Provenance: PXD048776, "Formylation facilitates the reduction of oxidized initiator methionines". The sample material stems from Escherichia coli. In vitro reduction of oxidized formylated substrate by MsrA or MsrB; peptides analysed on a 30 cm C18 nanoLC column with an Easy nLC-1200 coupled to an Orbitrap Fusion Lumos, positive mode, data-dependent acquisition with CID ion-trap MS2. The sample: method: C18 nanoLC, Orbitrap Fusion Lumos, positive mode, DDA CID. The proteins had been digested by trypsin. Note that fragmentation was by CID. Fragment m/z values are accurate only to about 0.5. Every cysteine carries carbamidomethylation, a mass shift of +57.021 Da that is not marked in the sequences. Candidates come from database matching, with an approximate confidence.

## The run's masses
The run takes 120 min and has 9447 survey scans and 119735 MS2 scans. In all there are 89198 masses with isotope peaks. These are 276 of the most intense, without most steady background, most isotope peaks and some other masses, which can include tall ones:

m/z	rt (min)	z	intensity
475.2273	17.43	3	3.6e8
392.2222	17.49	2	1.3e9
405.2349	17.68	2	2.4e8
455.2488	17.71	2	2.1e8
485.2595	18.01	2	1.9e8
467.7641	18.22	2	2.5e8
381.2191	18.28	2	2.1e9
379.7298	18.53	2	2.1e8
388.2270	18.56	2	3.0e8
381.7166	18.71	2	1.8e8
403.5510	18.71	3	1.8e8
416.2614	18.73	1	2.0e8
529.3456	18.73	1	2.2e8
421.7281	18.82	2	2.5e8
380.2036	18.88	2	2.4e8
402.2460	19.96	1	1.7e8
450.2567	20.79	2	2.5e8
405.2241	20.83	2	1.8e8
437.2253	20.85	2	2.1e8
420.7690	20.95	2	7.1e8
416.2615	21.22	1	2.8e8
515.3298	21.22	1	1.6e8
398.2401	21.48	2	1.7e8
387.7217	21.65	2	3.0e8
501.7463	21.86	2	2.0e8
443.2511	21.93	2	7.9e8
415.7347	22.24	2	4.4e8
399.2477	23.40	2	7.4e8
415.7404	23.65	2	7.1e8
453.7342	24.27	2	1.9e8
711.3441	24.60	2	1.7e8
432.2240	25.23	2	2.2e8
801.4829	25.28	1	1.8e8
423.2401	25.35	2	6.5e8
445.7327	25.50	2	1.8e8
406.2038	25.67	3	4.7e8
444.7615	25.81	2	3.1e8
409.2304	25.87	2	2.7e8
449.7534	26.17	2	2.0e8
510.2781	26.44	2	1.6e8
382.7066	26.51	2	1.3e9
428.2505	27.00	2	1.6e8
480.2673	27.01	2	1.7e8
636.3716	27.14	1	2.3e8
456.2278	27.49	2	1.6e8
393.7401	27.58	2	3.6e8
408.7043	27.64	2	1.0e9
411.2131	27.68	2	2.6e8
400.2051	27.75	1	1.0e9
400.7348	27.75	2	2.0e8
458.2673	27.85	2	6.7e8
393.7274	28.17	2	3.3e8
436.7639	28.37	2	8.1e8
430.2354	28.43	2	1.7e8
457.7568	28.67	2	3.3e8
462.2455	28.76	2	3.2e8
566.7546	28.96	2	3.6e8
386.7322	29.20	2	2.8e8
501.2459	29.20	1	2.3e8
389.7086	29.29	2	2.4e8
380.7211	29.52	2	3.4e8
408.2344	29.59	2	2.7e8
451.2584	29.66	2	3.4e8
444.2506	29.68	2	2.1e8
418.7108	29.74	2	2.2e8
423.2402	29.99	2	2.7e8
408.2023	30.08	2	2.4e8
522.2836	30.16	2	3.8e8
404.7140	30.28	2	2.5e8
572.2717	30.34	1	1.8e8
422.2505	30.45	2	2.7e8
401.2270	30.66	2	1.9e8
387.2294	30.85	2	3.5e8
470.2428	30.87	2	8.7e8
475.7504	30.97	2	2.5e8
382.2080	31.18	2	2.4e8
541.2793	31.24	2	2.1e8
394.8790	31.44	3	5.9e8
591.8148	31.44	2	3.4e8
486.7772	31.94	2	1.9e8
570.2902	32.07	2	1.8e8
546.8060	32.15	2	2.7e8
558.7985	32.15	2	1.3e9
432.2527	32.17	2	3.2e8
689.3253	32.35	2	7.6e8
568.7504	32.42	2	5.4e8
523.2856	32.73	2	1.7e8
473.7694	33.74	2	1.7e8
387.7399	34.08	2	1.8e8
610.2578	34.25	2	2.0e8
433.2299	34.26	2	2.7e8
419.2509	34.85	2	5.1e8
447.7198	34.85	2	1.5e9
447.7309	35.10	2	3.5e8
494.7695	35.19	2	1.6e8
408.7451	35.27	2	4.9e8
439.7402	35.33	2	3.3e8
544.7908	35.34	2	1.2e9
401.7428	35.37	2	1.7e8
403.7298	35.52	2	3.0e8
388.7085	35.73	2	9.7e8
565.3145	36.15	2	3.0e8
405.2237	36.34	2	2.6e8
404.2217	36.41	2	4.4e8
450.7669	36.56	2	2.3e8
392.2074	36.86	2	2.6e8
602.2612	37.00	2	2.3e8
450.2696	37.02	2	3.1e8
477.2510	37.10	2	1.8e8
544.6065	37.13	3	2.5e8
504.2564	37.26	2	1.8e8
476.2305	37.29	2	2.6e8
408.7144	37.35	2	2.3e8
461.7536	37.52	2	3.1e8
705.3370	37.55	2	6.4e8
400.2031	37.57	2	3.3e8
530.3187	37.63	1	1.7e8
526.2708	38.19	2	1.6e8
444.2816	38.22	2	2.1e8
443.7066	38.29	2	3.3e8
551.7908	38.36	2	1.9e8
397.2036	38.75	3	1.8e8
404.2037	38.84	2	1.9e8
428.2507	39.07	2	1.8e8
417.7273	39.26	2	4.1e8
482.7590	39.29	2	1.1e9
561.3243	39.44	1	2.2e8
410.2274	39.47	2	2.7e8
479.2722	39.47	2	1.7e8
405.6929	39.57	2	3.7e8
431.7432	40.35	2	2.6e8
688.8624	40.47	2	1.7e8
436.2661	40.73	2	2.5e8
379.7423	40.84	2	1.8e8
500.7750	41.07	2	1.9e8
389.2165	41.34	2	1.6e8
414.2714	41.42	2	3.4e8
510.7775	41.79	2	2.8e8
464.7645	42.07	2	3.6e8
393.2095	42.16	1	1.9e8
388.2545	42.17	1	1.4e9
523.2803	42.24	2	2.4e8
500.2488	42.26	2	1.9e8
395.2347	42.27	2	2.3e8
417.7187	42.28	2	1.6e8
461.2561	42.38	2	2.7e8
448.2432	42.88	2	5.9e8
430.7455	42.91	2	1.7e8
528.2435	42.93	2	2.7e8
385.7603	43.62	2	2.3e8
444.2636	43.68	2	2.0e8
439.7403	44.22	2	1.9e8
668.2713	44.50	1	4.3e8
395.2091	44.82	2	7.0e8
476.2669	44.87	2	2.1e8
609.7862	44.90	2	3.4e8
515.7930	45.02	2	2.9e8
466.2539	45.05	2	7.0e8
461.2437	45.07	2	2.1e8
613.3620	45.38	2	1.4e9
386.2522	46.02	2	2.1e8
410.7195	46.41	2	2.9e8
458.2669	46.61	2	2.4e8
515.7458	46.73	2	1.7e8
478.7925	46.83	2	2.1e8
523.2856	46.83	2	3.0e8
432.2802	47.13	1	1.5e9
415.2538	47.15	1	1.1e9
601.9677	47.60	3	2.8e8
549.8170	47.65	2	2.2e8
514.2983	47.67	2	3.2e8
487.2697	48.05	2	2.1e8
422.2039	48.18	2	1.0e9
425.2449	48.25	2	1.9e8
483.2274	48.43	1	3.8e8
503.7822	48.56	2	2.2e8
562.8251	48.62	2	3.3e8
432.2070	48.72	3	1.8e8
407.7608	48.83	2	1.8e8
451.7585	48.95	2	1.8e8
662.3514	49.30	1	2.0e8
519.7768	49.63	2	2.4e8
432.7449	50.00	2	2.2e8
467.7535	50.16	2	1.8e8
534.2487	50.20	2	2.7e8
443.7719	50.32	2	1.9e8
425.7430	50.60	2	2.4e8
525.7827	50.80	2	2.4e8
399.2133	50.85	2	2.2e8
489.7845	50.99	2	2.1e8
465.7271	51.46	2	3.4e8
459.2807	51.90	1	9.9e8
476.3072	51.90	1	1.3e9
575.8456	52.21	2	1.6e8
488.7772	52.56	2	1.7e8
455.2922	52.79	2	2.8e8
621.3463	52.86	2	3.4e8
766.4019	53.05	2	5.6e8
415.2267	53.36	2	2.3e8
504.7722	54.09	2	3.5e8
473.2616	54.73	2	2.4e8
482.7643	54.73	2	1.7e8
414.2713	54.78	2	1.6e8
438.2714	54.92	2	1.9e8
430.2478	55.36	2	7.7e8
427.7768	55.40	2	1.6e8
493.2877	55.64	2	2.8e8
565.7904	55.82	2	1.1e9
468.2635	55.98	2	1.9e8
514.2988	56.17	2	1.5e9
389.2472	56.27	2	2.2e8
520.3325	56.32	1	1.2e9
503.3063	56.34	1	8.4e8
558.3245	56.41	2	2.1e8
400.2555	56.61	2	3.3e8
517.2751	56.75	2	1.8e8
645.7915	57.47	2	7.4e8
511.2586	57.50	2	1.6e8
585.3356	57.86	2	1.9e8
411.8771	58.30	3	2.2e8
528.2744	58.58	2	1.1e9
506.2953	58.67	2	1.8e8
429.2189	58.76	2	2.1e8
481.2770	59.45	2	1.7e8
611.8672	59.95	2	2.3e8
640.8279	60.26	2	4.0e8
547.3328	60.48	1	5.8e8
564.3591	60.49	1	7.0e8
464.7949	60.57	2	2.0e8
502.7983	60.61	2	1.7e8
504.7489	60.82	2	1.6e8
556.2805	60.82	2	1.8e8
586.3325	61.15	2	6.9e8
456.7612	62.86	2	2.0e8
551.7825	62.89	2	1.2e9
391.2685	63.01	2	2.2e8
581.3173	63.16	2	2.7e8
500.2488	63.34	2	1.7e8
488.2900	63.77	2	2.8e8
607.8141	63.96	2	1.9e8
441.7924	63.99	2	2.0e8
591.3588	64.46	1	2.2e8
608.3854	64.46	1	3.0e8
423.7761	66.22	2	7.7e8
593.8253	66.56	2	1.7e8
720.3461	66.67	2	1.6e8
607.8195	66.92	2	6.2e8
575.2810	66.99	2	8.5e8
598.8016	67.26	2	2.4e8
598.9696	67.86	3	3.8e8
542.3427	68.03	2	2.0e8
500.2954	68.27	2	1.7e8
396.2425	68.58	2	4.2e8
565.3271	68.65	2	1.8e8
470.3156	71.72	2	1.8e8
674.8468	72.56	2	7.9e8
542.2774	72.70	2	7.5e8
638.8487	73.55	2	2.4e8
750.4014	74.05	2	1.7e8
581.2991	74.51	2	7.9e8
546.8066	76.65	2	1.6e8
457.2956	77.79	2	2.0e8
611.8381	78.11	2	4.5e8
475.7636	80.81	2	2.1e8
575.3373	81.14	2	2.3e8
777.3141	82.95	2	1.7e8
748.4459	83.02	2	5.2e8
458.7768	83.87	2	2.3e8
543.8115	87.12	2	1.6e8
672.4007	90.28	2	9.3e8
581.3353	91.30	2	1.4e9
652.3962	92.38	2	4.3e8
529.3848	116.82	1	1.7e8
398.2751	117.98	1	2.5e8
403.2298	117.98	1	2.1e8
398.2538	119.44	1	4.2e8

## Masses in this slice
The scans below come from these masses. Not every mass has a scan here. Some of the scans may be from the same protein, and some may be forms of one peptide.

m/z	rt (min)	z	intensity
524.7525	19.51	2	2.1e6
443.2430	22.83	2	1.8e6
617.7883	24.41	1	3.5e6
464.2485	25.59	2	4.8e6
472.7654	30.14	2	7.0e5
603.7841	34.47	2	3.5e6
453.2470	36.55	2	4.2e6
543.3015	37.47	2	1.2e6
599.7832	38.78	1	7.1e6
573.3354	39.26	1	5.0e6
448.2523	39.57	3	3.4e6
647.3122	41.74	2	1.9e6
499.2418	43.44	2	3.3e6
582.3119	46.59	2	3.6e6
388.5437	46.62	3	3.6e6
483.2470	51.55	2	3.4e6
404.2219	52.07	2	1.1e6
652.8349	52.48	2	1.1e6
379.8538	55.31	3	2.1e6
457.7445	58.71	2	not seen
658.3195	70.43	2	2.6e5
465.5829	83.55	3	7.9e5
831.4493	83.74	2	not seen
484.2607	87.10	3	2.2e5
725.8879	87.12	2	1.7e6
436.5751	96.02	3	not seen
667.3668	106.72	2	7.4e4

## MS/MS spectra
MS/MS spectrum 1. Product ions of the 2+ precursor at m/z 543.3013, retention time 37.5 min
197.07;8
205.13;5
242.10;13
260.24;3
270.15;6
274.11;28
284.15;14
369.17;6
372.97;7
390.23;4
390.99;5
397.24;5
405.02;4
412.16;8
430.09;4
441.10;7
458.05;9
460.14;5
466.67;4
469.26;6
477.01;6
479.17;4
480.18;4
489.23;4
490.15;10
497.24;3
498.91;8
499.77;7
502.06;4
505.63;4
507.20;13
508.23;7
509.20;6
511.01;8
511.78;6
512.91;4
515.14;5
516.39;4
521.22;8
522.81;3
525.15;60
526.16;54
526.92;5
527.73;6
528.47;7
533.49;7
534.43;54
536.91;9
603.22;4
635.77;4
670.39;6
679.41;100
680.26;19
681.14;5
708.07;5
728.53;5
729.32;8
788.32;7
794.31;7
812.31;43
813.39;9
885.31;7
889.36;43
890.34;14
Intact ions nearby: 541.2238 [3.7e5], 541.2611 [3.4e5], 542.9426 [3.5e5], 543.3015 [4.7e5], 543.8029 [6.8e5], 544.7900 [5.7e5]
Call: PVTGQTLDVR - 95%
Labelled peaks: 534.43 = precursor-18^2; 812.31 = b8; 889.36 = y8; 274.11 = y2; 890.34 = y8 isotope; 813.39 = b8 isotope; 197.07 = b2; 794.31 = b8-18; 788.32 = y7; 270.15 = a3; 603.22 = y5

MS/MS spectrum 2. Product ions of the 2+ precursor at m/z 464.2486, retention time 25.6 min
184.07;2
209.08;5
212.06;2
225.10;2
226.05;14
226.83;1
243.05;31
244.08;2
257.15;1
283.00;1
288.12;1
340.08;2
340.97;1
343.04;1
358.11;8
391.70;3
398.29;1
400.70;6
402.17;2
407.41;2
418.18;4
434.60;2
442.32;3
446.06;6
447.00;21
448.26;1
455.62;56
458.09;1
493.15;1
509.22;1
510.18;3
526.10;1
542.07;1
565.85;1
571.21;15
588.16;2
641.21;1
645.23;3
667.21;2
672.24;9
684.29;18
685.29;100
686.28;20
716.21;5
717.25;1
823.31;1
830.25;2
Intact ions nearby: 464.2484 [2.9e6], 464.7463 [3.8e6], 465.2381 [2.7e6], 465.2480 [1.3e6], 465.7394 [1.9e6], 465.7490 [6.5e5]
Call: NQPDNVIK - 90%
Labelled peaks: 685.29 = y6; 243.05 = b2; 686.28 = y6 isotope; 571.21 = y5-17; 226.05 = b2-17; 225.10 = b2-18; 588.16 = y5

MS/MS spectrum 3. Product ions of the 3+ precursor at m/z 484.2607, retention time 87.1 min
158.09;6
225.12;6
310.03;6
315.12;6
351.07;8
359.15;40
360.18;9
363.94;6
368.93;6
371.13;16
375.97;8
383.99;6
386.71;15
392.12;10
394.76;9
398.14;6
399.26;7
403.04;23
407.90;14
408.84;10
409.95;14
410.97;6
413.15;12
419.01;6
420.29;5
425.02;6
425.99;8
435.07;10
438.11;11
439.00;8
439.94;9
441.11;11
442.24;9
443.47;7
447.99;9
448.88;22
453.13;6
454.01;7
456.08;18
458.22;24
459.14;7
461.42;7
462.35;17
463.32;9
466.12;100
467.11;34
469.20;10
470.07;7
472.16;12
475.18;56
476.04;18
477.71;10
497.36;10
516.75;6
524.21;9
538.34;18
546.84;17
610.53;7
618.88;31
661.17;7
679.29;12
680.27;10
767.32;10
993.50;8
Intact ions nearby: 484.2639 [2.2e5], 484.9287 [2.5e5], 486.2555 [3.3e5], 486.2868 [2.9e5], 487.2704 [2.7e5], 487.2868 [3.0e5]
Call: TIGFFIANEVSPR - 99%
Labelled peaks: 359.15 = y3; 618.88 = y11^2; 458.22 = y4; 546.84 = b10^2; 386.71 = y7^2; 679.29 = b6; 441.11 = y4-17; 497.36 = b9^2; 360.18 = y3 isotope; 375.97 = b7^2; 993.50 = b9; 351.07 = y6^2; 459.14 = y4 isotope; 158.09 = y1-17; 516.75 = y9^2; 419.01 = b4

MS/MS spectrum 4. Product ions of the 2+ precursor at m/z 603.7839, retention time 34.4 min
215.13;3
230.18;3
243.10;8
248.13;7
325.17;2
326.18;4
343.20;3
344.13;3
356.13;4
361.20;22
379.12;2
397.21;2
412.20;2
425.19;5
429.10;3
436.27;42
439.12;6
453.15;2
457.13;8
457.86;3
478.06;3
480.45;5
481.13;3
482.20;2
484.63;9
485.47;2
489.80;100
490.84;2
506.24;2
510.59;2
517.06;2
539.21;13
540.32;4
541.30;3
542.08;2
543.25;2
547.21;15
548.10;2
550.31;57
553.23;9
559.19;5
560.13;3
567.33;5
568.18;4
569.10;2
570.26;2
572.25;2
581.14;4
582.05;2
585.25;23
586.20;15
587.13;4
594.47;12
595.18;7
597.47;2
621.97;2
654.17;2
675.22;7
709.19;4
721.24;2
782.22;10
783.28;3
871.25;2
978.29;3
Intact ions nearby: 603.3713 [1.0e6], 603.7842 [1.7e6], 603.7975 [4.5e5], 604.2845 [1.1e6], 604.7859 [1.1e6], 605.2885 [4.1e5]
Call: IDPVGACVGM[Dioxidation]R - 80%
Labelled peaks: 489.80 = y9^2; 547.21 = y10^2; 594.47 = precursor-18^2; 782.22 = y7; 553.23 = b6; 425.19 = b4; 326.18 = b3; 978.29 = y9; 783.28 = y7 isotope; 654.17 = y5; 397.21 = a4

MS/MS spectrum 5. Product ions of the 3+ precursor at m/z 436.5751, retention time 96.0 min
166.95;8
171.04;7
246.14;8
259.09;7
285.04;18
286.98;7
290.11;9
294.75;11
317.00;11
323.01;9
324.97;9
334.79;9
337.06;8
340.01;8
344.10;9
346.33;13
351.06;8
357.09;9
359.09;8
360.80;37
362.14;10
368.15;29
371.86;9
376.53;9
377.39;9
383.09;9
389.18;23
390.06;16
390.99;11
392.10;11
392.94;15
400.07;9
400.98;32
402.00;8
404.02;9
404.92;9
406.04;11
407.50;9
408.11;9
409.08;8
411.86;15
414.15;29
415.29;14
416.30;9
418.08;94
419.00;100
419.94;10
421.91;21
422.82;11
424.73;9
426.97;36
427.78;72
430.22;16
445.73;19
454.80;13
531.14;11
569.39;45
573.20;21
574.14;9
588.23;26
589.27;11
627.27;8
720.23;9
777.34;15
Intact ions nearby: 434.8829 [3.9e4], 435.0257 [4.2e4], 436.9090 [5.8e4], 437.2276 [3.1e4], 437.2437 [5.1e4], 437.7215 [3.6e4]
Call: AVAFALFGLQDR - 99%
Labelled peaks: 418.08 = y3; 569.39 = y10^2; 360.80 = b7^2; 368.15 = y6^2; 588.23 = y5; 389.18 = b4 or b8^2; 573.20 = b6; 445.73 = b9^2; 777.34 = b8; 589.27 = y5 isotope; 531.14 = y4; 294.75 = y5^2; 574.14 = b6 isotope; 290.11 = y2; 424.73 = y7^2; 171.04 = b2; 286.98 = b6^2

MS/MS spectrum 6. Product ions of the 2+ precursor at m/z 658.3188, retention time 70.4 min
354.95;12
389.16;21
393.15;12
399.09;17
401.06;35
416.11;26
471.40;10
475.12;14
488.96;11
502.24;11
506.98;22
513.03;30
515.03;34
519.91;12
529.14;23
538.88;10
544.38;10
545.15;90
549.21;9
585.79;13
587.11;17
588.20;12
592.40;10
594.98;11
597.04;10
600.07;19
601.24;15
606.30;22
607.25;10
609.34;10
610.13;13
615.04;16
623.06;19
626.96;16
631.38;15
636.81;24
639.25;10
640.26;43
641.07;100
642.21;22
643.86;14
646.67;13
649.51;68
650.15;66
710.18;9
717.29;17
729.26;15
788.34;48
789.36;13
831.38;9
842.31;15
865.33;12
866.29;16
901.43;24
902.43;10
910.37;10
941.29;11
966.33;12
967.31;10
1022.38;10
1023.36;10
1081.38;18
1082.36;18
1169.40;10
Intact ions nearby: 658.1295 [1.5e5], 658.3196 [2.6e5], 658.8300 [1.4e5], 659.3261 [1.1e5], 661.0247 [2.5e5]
Call: AYDTGW[Oxidation]GGVVFK - 40%
Labelled peaks: 649.51 = precursor-18^2; 650.15 = precursor-17^2; 606.30 = y6; 623.06 = y11^2; 1081.38 = y10; 966.33 = y9; 865.33 = y8; 393.15 = y3; 1169.40 = b11; 607.25 = y6 isotope; 1022.38 = b10; 710.18 = b6; 549.21 = y5

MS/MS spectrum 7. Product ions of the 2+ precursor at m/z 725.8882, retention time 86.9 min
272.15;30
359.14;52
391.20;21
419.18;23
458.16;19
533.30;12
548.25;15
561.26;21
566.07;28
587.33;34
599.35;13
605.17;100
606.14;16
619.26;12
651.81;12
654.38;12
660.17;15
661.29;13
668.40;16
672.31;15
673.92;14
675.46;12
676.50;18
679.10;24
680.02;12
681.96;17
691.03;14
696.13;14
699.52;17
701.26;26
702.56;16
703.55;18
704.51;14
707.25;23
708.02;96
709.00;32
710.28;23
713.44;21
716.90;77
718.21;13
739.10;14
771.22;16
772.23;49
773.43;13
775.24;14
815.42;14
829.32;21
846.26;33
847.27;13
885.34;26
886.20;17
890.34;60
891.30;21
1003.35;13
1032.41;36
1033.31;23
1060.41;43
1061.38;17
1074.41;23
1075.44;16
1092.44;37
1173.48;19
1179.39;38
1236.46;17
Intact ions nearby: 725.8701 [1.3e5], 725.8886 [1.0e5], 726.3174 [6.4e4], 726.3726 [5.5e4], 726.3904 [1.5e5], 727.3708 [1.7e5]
The same neutral mass as scan 3, in a different charge state and at about the same time. Shared peaks include scan 3's b4, b6, y3 and y4.
Call: TIGFFIANEVSPR - 99%
Labelled peaks: 716.90 = precursor-18^2; 359.14 = y3; 772.23 = y7; 1179.39 = y10; 1092.44 = b10; 1032.41 = y9; 587.33 = y5; 846.26 = b8-18; 272.15 = y2 or b3; 566.07 = b5; 701.26 = y6; 885.34 = y8; 679.10 = b6; 1033.31 = y9 isotope; 419.18 = b4; 1074.41 = b10-18; 391.20 = a4; 458.16 = y4; 1236.46 = y11; 886.20 = y8 isotope; 548.25 = b5-18; 675.46 = y12^2; 680.02 = b6 isotope

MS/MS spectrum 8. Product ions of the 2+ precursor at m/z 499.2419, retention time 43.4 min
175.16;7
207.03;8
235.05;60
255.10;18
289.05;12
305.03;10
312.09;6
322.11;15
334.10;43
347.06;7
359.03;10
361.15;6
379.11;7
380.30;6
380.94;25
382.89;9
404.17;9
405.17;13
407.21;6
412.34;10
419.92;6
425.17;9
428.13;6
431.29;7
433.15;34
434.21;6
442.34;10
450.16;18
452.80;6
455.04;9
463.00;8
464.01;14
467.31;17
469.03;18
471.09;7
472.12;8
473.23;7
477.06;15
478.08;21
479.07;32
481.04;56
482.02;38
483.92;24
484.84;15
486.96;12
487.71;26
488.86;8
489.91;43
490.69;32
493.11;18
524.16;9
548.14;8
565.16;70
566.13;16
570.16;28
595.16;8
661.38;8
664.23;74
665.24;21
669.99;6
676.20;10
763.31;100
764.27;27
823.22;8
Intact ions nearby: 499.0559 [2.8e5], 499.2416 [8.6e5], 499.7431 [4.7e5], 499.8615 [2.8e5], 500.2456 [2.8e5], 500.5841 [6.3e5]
Call: AM[Dioxidation]VVDQFR - 90%
Labelled peaks: 763.31 = y6; 664.23 = y5; 565.16 = y4; 235.05 = b2; 489.91 = precursor-18^2; 334.10 = b3; 433.15 = b4; 764.27 = y6 isotope; 665.24 = y5 isotope; 450.16 = y3; 566.13 = y4 isotope; 322.11 = y2; 405.17 = a4; 676.20 = b6; 207.03 = a2; 823.22 = b7; 175.16 = y1; 434.21 = b4 isotope

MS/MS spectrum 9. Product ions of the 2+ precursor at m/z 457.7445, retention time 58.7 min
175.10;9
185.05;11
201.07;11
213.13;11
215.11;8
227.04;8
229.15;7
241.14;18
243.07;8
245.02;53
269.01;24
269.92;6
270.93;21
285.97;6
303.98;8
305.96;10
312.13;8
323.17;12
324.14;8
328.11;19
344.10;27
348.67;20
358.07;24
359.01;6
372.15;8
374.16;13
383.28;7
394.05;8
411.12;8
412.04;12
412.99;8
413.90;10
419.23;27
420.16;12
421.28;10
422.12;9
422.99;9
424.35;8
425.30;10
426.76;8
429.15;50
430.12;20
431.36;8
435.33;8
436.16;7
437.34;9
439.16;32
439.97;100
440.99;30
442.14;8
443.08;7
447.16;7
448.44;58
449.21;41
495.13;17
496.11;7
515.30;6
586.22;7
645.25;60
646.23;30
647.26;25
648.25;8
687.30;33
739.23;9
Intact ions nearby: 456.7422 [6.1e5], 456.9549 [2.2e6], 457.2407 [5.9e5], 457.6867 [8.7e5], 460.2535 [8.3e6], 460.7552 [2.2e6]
Call: unassigned

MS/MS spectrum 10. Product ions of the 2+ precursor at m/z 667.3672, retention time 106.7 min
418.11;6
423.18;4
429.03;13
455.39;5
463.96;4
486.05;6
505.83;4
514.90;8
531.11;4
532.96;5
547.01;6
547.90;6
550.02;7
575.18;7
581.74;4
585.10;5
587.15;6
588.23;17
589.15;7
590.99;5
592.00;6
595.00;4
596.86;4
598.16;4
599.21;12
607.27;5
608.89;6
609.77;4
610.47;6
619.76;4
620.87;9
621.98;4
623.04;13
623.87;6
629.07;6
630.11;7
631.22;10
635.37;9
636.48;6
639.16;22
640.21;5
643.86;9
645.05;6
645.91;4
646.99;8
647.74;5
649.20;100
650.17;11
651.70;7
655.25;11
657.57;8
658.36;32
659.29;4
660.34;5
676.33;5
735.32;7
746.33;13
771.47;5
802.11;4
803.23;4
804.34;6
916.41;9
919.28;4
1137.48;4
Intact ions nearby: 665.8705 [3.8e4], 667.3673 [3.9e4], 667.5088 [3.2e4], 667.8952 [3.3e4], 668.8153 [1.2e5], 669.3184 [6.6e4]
Compared with scan 5, the neutral mass is about 26.02 Da heavier. Recurring here: that scan's y3 and y5. Moved by the same mass: that scan's b6 to 599.21.
Call: [Delta:H(2)C(2)]-AVAFALFGLQDR - 85%
Labelled peaks: 658.36 = precursor-18^2; 588.23 = y5; 746.33 = b7; 599.21 = b6; 916.41 = b9; 589.15 = y5 isotope; 735.32 = y6; 418.11 = y3; 1137.48 = y10

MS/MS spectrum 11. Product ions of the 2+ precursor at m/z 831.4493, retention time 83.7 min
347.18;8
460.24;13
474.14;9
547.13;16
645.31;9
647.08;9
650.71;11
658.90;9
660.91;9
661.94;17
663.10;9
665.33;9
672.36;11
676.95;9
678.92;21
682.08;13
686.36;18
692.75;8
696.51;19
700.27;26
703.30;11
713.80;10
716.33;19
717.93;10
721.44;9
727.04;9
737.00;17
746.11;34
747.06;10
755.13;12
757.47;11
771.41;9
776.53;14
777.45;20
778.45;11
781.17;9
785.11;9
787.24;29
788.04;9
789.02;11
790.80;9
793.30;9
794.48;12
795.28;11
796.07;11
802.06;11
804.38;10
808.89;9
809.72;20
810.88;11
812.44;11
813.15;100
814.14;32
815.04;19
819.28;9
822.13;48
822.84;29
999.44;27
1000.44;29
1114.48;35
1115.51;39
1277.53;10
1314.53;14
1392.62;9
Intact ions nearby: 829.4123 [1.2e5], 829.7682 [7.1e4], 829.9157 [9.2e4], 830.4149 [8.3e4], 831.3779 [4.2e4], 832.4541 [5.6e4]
Call: GIVNYDPTELVITAR selected as M+1 - 99%
Labelled peaks: 822.13 = precursor-18^2; 1114.48 = y10; 746.11 = y13^2; 999.44 = y9; 547.13 = b5; 1314.53 = b12; 460.24 = y4; 672.36 = y6; 1277.53 = y11; 347.18 = y3

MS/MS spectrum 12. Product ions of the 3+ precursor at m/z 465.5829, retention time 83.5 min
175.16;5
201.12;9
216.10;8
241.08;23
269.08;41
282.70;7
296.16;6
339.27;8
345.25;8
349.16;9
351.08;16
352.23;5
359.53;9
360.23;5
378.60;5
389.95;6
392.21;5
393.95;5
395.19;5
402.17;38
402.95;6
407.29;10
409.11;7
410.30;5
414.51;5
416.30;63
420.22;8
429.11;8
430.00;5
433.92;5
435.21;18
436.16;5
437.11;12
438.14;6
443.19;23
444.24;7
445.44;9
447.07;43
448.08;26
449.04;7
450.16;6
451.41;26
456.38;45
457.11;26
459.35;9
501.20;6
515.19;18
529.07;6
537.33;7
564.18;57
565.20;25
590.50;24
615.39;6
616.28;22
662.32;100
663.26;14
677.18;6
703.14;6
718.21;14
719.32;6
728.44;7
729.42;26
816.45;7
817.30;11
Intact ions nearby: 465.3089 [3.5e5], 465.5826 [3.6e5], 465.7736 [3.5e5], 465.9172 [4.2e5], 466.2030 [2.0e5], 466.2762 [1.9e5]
Call: SKPEM[Dioxidation]LIELFR - 85%
Labelled peaks: 416.30 = b7^2; 564.18 = y4; 565.20 = y4 isotope; 590.50 = y9^2; 435.21 = y3; 718.21 = b6; 407.29 = b7-18^2; 359.53 = b6^2; 216.10 = b2; 339.27 = y5^2; 537.33 = b9^2; 677.18 = y5; 296.16 = b3-17; 719.32 = b6 isotope; 436.16 = y3 isotope; 175.16 = y1

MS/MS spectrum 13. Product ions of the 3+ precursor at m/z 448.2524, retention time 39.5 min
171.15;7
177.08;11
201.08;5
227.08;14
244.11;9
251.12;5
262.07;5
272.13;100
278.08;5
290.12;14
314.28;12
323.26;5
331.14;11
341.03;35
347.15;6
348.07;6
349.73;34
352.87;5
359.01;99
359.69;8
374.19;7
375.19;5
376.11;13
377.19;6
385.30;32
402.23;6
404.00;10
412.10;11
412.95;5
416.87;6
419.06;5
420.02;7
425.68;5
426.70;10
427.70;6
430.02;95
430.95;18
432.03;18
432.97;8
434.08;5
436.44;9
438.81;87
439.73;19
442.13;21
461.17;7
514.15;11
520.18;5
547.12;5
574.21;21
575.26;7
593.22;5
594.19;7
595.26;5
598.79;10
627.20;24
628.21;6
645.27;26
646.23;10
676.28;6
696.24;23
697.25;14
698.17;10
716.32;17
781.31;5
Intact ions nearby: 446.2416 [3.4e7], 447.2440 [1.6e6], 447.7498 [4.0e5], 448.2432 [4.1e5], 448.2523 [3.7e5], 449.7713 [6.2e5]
Call: RGGADGIAAINTVK - 99%
Labelled peaks: 359.01 = y7^2; 341.03 = b8-18^2 or b8-17^2; 349.73 = b8^2; 385.30 = b9^2; 645.27 = y6; 627.20 = b7; 574.21 = y5; 716.32 = y7; 376.11 = b9-18^2; 314.28 = b7^2; 514.15 = b6; 646.23 = y6 isotope; 598.79 = b13^2; 461.17 = y4; 575.26 = y5 isotope; 628.21 = b7 isotope; 347.15 = y3

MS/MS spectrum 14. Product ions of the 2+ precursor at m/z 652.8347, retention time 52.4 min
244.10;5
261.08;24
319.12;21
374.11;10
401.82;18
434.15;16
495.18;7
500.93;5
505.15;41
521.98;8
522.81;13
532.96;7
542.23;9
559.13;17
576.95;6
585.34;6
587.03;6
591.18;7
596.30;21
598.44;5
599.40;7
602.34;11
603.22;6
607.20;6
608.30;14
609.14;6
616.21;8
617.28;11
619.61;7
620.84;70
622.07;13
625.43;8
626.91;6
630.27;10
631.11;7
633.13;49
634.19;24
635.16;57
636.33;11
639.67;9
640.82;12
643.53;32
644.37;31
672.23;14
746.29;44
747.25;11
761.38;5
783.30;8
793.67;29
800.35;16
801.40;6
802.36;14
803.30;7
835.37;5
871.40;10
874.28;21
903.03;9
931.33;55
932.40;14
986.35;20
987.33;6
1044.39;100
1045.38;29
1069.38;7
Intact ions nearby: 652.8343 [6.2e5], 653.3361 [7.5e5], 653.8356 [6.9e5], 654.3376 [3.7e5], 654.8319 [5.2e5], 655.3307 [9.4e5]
Call: LM[Oxidation]LGQLQADSGR - 99%
Labelled peaks: 1044.39 = y10; 931.33 = y9; 633.13 = y6; 746.29 = y7; 505.15 = y5; 643.53 = precursor-18^2; 1045.38 = y10 isotope; 634.19 = y6 isotope; 261.08 = b2; 319.12 = y3; 874.28 = y8; 596.30 = y11^2; 986.35 = b9; 559.13 = b5; 434.15 = y4; 800.35 = b7; 932.40 = y9 isotope; 672.23 = b6; 522.81 = y10^2; 747.25 = y7 isotope; 374.11 = b3; 871.40 = b8; 542.23 = b5-17; 783.30 = b7-17; 801.40 = b7 isotope; 987.33 = b9 isotope

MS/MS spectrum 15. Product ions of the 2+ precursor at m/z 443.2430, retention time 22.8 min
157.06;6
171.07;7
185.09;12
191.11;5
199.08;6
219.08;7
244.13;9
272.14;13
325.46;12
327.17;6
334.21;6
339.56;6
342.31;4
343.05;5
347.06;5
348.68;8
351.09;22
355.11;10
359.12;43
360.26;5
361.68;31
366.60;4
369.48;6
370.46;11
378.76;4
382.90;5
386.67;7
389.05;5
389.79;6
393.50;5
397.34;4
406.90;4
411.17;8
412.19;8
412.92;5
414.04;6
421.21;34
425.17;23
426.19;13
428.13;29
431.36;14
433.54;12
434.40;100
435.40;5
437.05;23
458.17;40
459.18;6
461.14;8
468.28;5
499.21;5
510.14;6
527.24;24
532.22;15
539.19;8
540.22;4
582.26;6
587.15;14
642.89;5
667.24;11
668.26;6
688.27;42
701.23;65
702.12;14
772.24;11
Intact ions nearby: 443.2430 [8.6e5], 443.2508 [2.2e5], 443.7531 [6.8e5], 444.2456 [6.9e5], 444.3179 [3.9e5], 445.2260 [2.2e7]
Against scan 3, the neutral mass is about 565.29 Da lighter. The peaks in common include that scan's y3, y4 and y6^2. Shifted by that mass: that scan's b9 to 428.13 (b4 here).
Call: IANEVSPR - 99%
Labelled peaks: 434.40 = precursor-18^2; 701.23 = y6; 359.12 = y3; 458.17 = y4; 428.13 = b4; 527.24 = b5; 351.09 = y6^2; 587.15 = y5; 702.12 = y6 isotope; 272.14 = y2; 185.09 = b2; 772.24 = y7; 411.17 = b4-17; 459.18 = y4 isotope; 510.14 = b5-17; 499.21 = a5; 360.26 = y3 isotope

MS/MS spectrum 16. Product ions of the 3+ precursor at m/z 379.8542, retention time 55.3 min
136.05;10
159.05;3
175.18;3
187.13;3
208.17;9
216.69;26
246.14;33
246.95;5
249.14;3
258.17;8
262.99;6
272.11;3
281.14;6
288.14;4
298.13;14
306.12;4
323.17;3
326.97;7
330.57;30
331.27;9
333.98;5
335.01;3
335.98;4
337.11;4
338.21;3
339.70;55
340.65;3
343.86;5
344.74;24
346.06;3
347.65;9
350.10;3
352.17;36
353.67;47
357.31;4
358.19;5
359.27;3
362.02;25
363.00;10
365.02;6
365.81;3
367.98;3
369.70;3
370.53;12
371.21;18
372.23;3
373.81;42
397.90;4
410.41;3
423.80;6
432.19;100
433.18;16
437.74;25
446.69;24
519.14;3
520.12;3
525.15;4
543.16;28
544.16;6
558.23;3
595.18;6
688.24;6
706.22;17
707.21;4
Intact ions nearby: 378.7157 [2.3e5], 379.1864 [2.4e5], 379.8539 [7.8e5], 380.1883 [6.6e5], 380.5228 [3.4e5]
Call: EHYLYWAR - 95%
Labelled peaks: 432.19 = y3; 353.67 = b5^2; 373.81 = precursor-18^3; 246.14 = y2; 543.16 = b4; 216.69 = y3^2; 437.74 = b6-18^2; 446.69 = b6^2; 344.74 = b5-18^2; 706.22 = b5; 433.18 = y3 isotope; 298.13 = y4^2; 136.05 = Imm-Y; 544.16 = b4 isotope; 595.18 = y4; 707.21 = b5 isotope; 159.05 = Imm-W; 175.18 = y1

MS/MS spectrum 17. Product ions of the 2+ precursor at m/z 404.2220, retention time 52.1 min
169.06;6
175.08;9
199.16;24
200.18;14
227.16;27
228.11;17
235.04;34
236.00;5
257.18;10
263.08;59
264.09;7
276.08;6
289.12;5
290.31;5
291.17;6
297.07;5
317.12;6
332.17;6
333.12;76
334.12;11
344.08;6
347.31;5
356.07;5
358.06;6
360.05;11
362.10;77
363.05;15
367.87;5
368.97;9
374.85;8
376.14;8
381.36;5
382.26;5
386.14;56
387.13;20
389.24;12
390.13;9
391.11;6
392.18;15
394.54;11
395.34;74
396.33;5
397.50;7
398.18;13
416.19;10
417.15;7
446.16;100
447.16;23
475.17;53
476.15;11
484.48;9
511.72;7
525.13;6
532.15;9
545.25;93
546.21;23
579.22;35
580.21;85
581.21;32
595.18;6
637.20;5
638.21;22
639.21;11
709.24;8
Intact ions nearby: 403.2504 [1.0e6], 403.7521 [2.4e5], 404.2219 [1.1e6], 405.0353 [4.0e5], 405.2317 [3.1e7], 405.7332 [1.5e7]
Call: DFVLGTR - 98%
Labelled peaks: 446.16 = y4; 545.25 = y5; 362.10 = b3; 333.12 = y3; 395.34 = precursor-18^2; 263.08 = b2; 475.17 = b4; 235.04 = a2; 447.16 = y4 isotope; 546.21 = y5 isotope; 363.05 = b3 isotope; 476.15 = b4 isotope; 532.15 = b5; 175.08 = y1; 344.08 = b3-18; 276.08 = y2

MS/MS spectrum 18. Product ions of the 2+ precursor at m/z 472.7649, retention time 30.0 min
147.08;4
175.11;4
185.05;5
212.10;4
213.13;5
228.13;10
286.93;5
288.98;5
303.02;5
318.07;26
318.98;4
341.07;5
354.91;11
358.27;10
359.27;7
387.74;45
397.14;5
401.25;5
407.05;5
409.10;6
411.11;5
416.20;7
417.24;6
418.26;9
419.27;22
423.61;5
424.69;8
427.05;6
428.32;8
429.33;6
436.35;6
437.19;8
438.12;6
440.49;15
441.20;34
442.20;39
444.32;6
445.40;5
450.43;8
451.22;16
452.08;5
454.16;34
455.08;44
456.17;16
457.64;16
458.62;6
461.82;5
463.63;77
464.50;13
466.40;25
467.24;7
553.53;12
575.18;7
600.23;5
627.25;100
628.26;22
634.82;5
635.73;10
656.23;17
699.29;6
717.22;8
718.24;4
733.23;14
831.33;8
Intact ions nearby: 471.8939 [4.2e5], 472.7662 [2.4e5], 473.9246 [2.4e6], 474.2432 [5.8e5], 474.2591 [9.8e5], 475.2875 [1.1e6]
Call: IGM[Oxidation]PIVNGK - 98%
Labelled peaks: 627.25 = y6; 463.63 = precursor-18^2; 387.74 = y7^2; 318.07 = b3 or y3; 628.26 = y6 isotope; 831.33 = y8; 416.20 = y8^2; 397.14 = b4-18; 147.08 = y1

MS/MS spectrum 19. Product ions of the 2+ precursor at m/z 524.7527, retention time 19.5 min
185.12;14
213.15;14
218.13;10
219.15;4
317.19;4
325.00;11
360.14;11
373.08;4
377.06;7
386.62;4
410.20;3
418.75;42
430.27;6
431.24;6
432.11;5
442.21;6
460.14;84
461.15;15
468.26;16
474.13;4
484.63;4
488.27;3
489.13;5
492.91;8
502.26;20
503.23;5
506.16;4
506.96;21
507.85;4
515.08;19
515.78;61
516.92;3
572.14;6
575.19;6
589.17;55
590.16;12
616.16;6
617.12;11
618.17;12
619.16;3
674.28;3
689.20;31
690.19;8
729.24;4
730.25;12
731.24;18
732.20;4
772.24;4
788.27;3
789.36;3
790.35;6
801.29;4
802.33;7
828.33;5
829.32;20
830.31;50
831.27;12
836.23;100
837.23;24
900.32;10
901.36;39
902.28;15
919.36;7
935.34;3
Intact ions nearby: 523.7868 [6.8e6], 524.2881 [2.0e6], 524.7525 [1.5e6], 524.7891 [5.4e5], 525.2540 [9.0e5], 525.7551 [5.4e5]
Call: LVM[Oxidation]NDPSEK - 99%
Labelled peaks: 836.23 = y7; 460.14 = y4; 515.78 = precursor-18^2; 589.17 = b5; 418.75 = y7^2; 689.20 = y6; 837.23 = y7 isotope; 468.26 = y8^2; 461.15 = y4 isotope; 185.12 = a2; 213.15 = b2; 590.16 = b5 isotope; 360.14 = b3; 690.19 = y6 isotope; 572.14 = b5-17; 575.19 = y5; 442.21 = y4-18; 474.13 = b4; 935.34 = y8

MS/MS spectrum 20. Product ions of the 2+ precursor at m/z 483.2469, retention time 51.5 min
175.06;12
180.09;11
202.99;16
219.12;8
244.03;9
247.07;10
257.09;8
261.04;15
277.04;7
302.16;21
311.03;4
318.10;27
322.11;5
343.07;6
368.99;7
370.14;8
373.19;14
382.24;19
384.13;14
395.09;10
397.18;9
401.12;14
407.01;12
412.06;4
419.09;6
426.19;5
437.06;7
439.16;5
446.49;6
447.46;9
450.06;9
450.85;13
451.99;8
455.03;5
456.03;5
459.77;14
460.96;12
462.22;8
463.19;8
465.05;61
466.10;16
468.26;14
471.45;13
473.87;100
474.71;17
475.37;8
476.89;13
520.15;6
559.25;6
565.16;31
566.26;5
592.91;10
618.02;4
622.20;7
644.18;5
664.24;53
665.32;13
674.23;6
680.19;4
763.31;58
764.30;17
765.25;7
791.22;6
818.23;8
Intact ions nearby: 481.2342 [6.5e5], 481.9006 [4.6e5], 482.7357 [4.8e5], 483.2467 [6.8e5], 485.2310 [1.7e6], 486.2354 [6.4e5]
Relative to scan 8, the neutral mass is about 31.99 Da lighter. The peaks in common include that scan's y1, y2, y3, y4, y5 and y6. Shifted by that mass: scan 8's b2 to 202.99, b3 to 302.16, b4 to 401.12, b6 to 644.18, b7 to 791.22.
Call: AMVVDQFR - 99%
Labelled peaks: 473.87 = precursor-18^2; 763.31 = y6; 664.24 = y5; 565.16 = y4; 302.16 = b3; 382.24 = y6^2; 764.30 = y6 isotope; 202.99 = b2; 401.12 = b4; 665.32 = y5 isotope; 175.06 = y1; 450.06 = y3; 791.22 = b7; 644.18 = b6; 566.26 = y4 isotope; 322.11 = y2

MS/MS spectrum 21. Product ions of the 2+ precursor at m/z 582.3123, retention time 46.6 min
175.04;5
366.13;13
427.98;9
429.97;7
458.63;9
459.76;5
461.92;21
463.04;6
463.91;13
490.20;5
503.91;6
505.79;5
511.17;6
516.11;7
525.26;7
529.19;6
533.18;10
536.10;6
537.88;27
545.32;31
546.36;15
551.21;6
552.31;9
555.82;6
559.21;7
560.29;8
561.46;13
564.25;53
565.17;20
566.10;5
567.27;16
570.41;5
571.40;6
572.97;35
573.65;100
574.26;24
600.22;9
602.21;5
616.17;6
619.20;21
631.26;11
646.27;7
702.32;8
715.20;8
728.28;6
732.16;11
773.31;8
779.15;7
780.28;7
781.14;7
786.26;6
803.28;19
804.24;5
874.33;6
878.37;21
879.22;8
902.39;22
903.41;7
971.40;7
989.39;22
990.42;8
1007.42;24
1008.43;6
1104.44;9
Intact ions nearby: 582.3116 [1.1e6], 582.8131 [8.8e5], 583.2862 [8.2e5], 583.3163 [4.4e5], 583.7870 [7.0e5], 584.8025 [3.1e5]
Call: REGFELAVSR - 99%
Labelled peaks: 573.65 = precursor-18^2; 545.32 = y5; 1007.42 = y9; 989.39 = b9; 902.39 = b8; 619.20 = b5; 878.37 = y8; 803.28 = b7; 732.16 = b6; 879.22 = y8 isotope; 715.20 = b6-17; 903.41 = b8 isotope; 971.40 = b9-18; 786.26 = b7-17; 1008.43 = y9 isotope; 490.20 = b4; 602.21 = b5-17; 175.04 = y1

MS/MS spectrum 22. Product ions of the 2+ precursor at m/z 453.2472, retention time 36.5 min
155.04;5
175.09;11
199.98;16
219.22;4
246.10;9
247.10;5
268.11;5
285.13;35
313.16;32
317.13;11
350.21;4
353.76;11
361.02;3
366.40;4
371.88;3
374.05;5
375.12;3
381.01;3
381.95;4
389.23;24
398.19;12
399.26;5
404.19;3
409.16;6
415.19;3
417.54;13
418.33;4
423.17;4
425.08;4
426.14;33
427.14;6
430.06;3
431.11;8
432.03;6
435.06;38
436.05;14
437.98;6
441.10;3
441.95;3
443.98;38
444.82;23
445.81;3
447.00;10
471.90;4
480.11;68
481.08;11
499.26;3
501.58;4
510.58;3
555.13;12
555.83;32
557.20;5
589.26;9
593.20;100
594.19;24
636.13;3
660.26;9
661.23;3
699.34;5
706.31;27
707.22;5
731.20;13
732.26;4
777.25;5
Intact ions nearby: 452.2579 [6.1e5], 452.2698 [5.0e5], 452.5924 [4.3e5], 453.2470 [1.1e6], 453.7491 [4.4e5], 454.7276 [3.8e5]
Call: AGALIM[Dioxidation]AAR - 90%
Labelled peaks: 593.20 = y5; 480.11 = y4; 443.98 = precursor-18^2; 426.14 = b5; 313.16 = b4; 706.31 = y6; 389.23 = y7^2; 594.19 = y5 isotope; 199.98 = b3; 731.20 = b8; 398.19 = a5; 353.76 = y6^2; 317.13 = y3; 175.09 = y1; 481.08 = y4 isotope; 589.26 = b6; 660.26 = b7; 246.10 = y2; 427.14 = b5 isotope; 707.22 = y6 isotope; 732.26 = b8 isotope; 661.23 = b7 isotope

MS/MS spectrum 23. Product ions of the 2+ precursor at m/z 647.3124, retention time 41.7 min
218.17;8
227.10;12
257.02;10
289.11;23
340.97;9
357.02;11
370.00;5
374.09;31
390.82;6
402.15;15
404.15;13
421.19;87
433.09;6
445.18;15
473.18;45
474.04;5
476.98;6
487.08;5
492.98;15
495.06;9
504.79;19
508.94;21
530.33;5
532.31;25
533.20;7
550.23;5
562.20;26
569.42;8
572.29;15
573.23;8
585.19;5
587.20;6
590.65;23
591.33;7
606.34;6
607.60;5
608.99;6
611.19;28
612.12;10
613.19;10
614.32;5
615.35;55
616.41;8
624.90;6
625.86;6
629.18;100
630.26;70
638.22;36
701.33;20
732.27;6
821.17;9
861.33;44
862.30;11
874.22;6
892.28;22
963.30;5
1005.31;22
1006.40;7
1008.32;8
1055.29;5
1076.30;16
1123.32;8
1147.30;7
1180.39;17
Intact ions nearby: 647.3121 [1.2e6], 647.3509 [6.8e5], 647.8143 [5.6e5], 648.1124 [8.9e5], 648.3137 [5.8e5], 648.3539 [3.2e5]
Call: IGDM[Oxidation]CEVALAAK - 99%
Labelled peaks: 473.18 = y5; 861.33 = y8; 638.22 = precursor-18^2; 562.20 = y10^2; 289.11 = y3; 590.65 = y11^2; 892.28 = b8; 1005.31 = b9; 701.33 = y7; 504.79 = y9^2; 1180.39 = y11; 1076.30 = b10; 402.15 = y4; 572.29 = y6; 862.30 = y8 isotope; 821.17 = b7; 218.17 = y2; 1008.32 = y9; 1123.32 = y10; 1006.40 = b9 isotope; 1147.30 = b11; 433.09 = b4; 874.22 = b8-18; 474.04 = y5 isotope

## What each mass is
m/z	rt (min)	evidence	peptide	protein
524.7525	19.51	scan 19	LVM[Oxidation]NDPSEK	uup
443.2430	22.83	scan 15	IANEVSPR	preA
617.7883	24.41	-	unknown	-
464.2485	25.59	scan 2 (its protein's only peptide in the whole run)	NQPDNVIK	yjgL (rests on one peptide)
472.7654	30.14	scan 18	IGM[Oxidation]PIVNGK	preA
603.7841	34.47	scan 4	IDPVGACVGM[Dioxidation]R (uncertain)	nusA, if the peptide is right
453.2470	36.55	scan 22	AGALIM[Dioxidation]AAR	nusA
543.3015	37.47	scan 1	PVTGQTLDVR	glcE
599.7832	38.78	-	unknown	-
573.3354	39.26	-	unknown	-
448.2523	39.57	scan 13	RGGADGIAAINTVK	preA
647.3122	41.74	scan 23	IGDM[Oxidation]CEVALAAK	preA
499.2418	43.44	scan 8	AM[Dioxidation]VVDQFR	nusA
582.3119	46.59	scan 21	REGFELAVSR	bipA
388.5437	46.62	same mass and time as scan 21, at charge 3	REGFELAVSR	bipA
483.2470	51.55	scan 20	AMVVDQFR	nusA
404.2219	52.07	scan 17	DFVLGTR	glcE
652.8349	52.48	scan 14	LM[Oxidation]LGQLQADSGR	uup
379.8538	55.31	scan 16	EHYLYWAR	yiiM
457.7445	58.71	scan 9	unknown	-
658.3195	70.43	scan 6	AYDTGW[Oxidation]GGVVFK (only a guess)	preA, if the peptide is right
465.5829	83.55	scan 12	SKPEM[Dioxidation]LIELFR	nusA
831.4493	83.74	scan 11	GIVNYDPTELVITAR selected as M+1	glcE
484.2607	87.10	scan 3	TIGFFIANEVSPR	preA
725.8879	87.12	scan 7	TIGFFIANEVSPR	preA
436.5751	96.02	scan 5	AVAFALFGLQDR	bipA
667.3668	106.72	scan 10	[Delta:H(2)C(2)]-AVAFALFGLQDR	bipA

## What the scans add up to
- Scans 1, 11 and 17: 3 peptides of Glycolate oxidase subunit GlcE (glcE, P52073). These scans cover residues 39-48, 52-66 and 119-125 of its 350 residues.
- Scans 3, 7, 13, 15, 18 and 23: 5 peptides of NAD-dependent dihydropyrimidine dehydrogenase subunit PreA (preA, Q8X643). These scans cover residues 48-60, 179-204 and 215-223 of its 411 residues. Scan 6 may belong here too.
- Scans 5, 10 and 21: 2 peptides of Large ribosomal subunit assembly factor BipA (bipA, P0A3B3). These scans cover residues 375-384 and 496-507 of its 607 residues.
- Scans 8, 12, 20 and 22: 3 peptides of Transcription termination/antitermination protein NusA (nusA, P0AFF8). These scans cover residues 124-131, 200-210 and 478-486 of its 495 residues. Scan 4 may belong here too.
- Scans 14 and 19: 2 peptides of ATP-binding protein Uup (uup, P43672). These scans cover residues 107-115 and 364-375 of its 635 residues.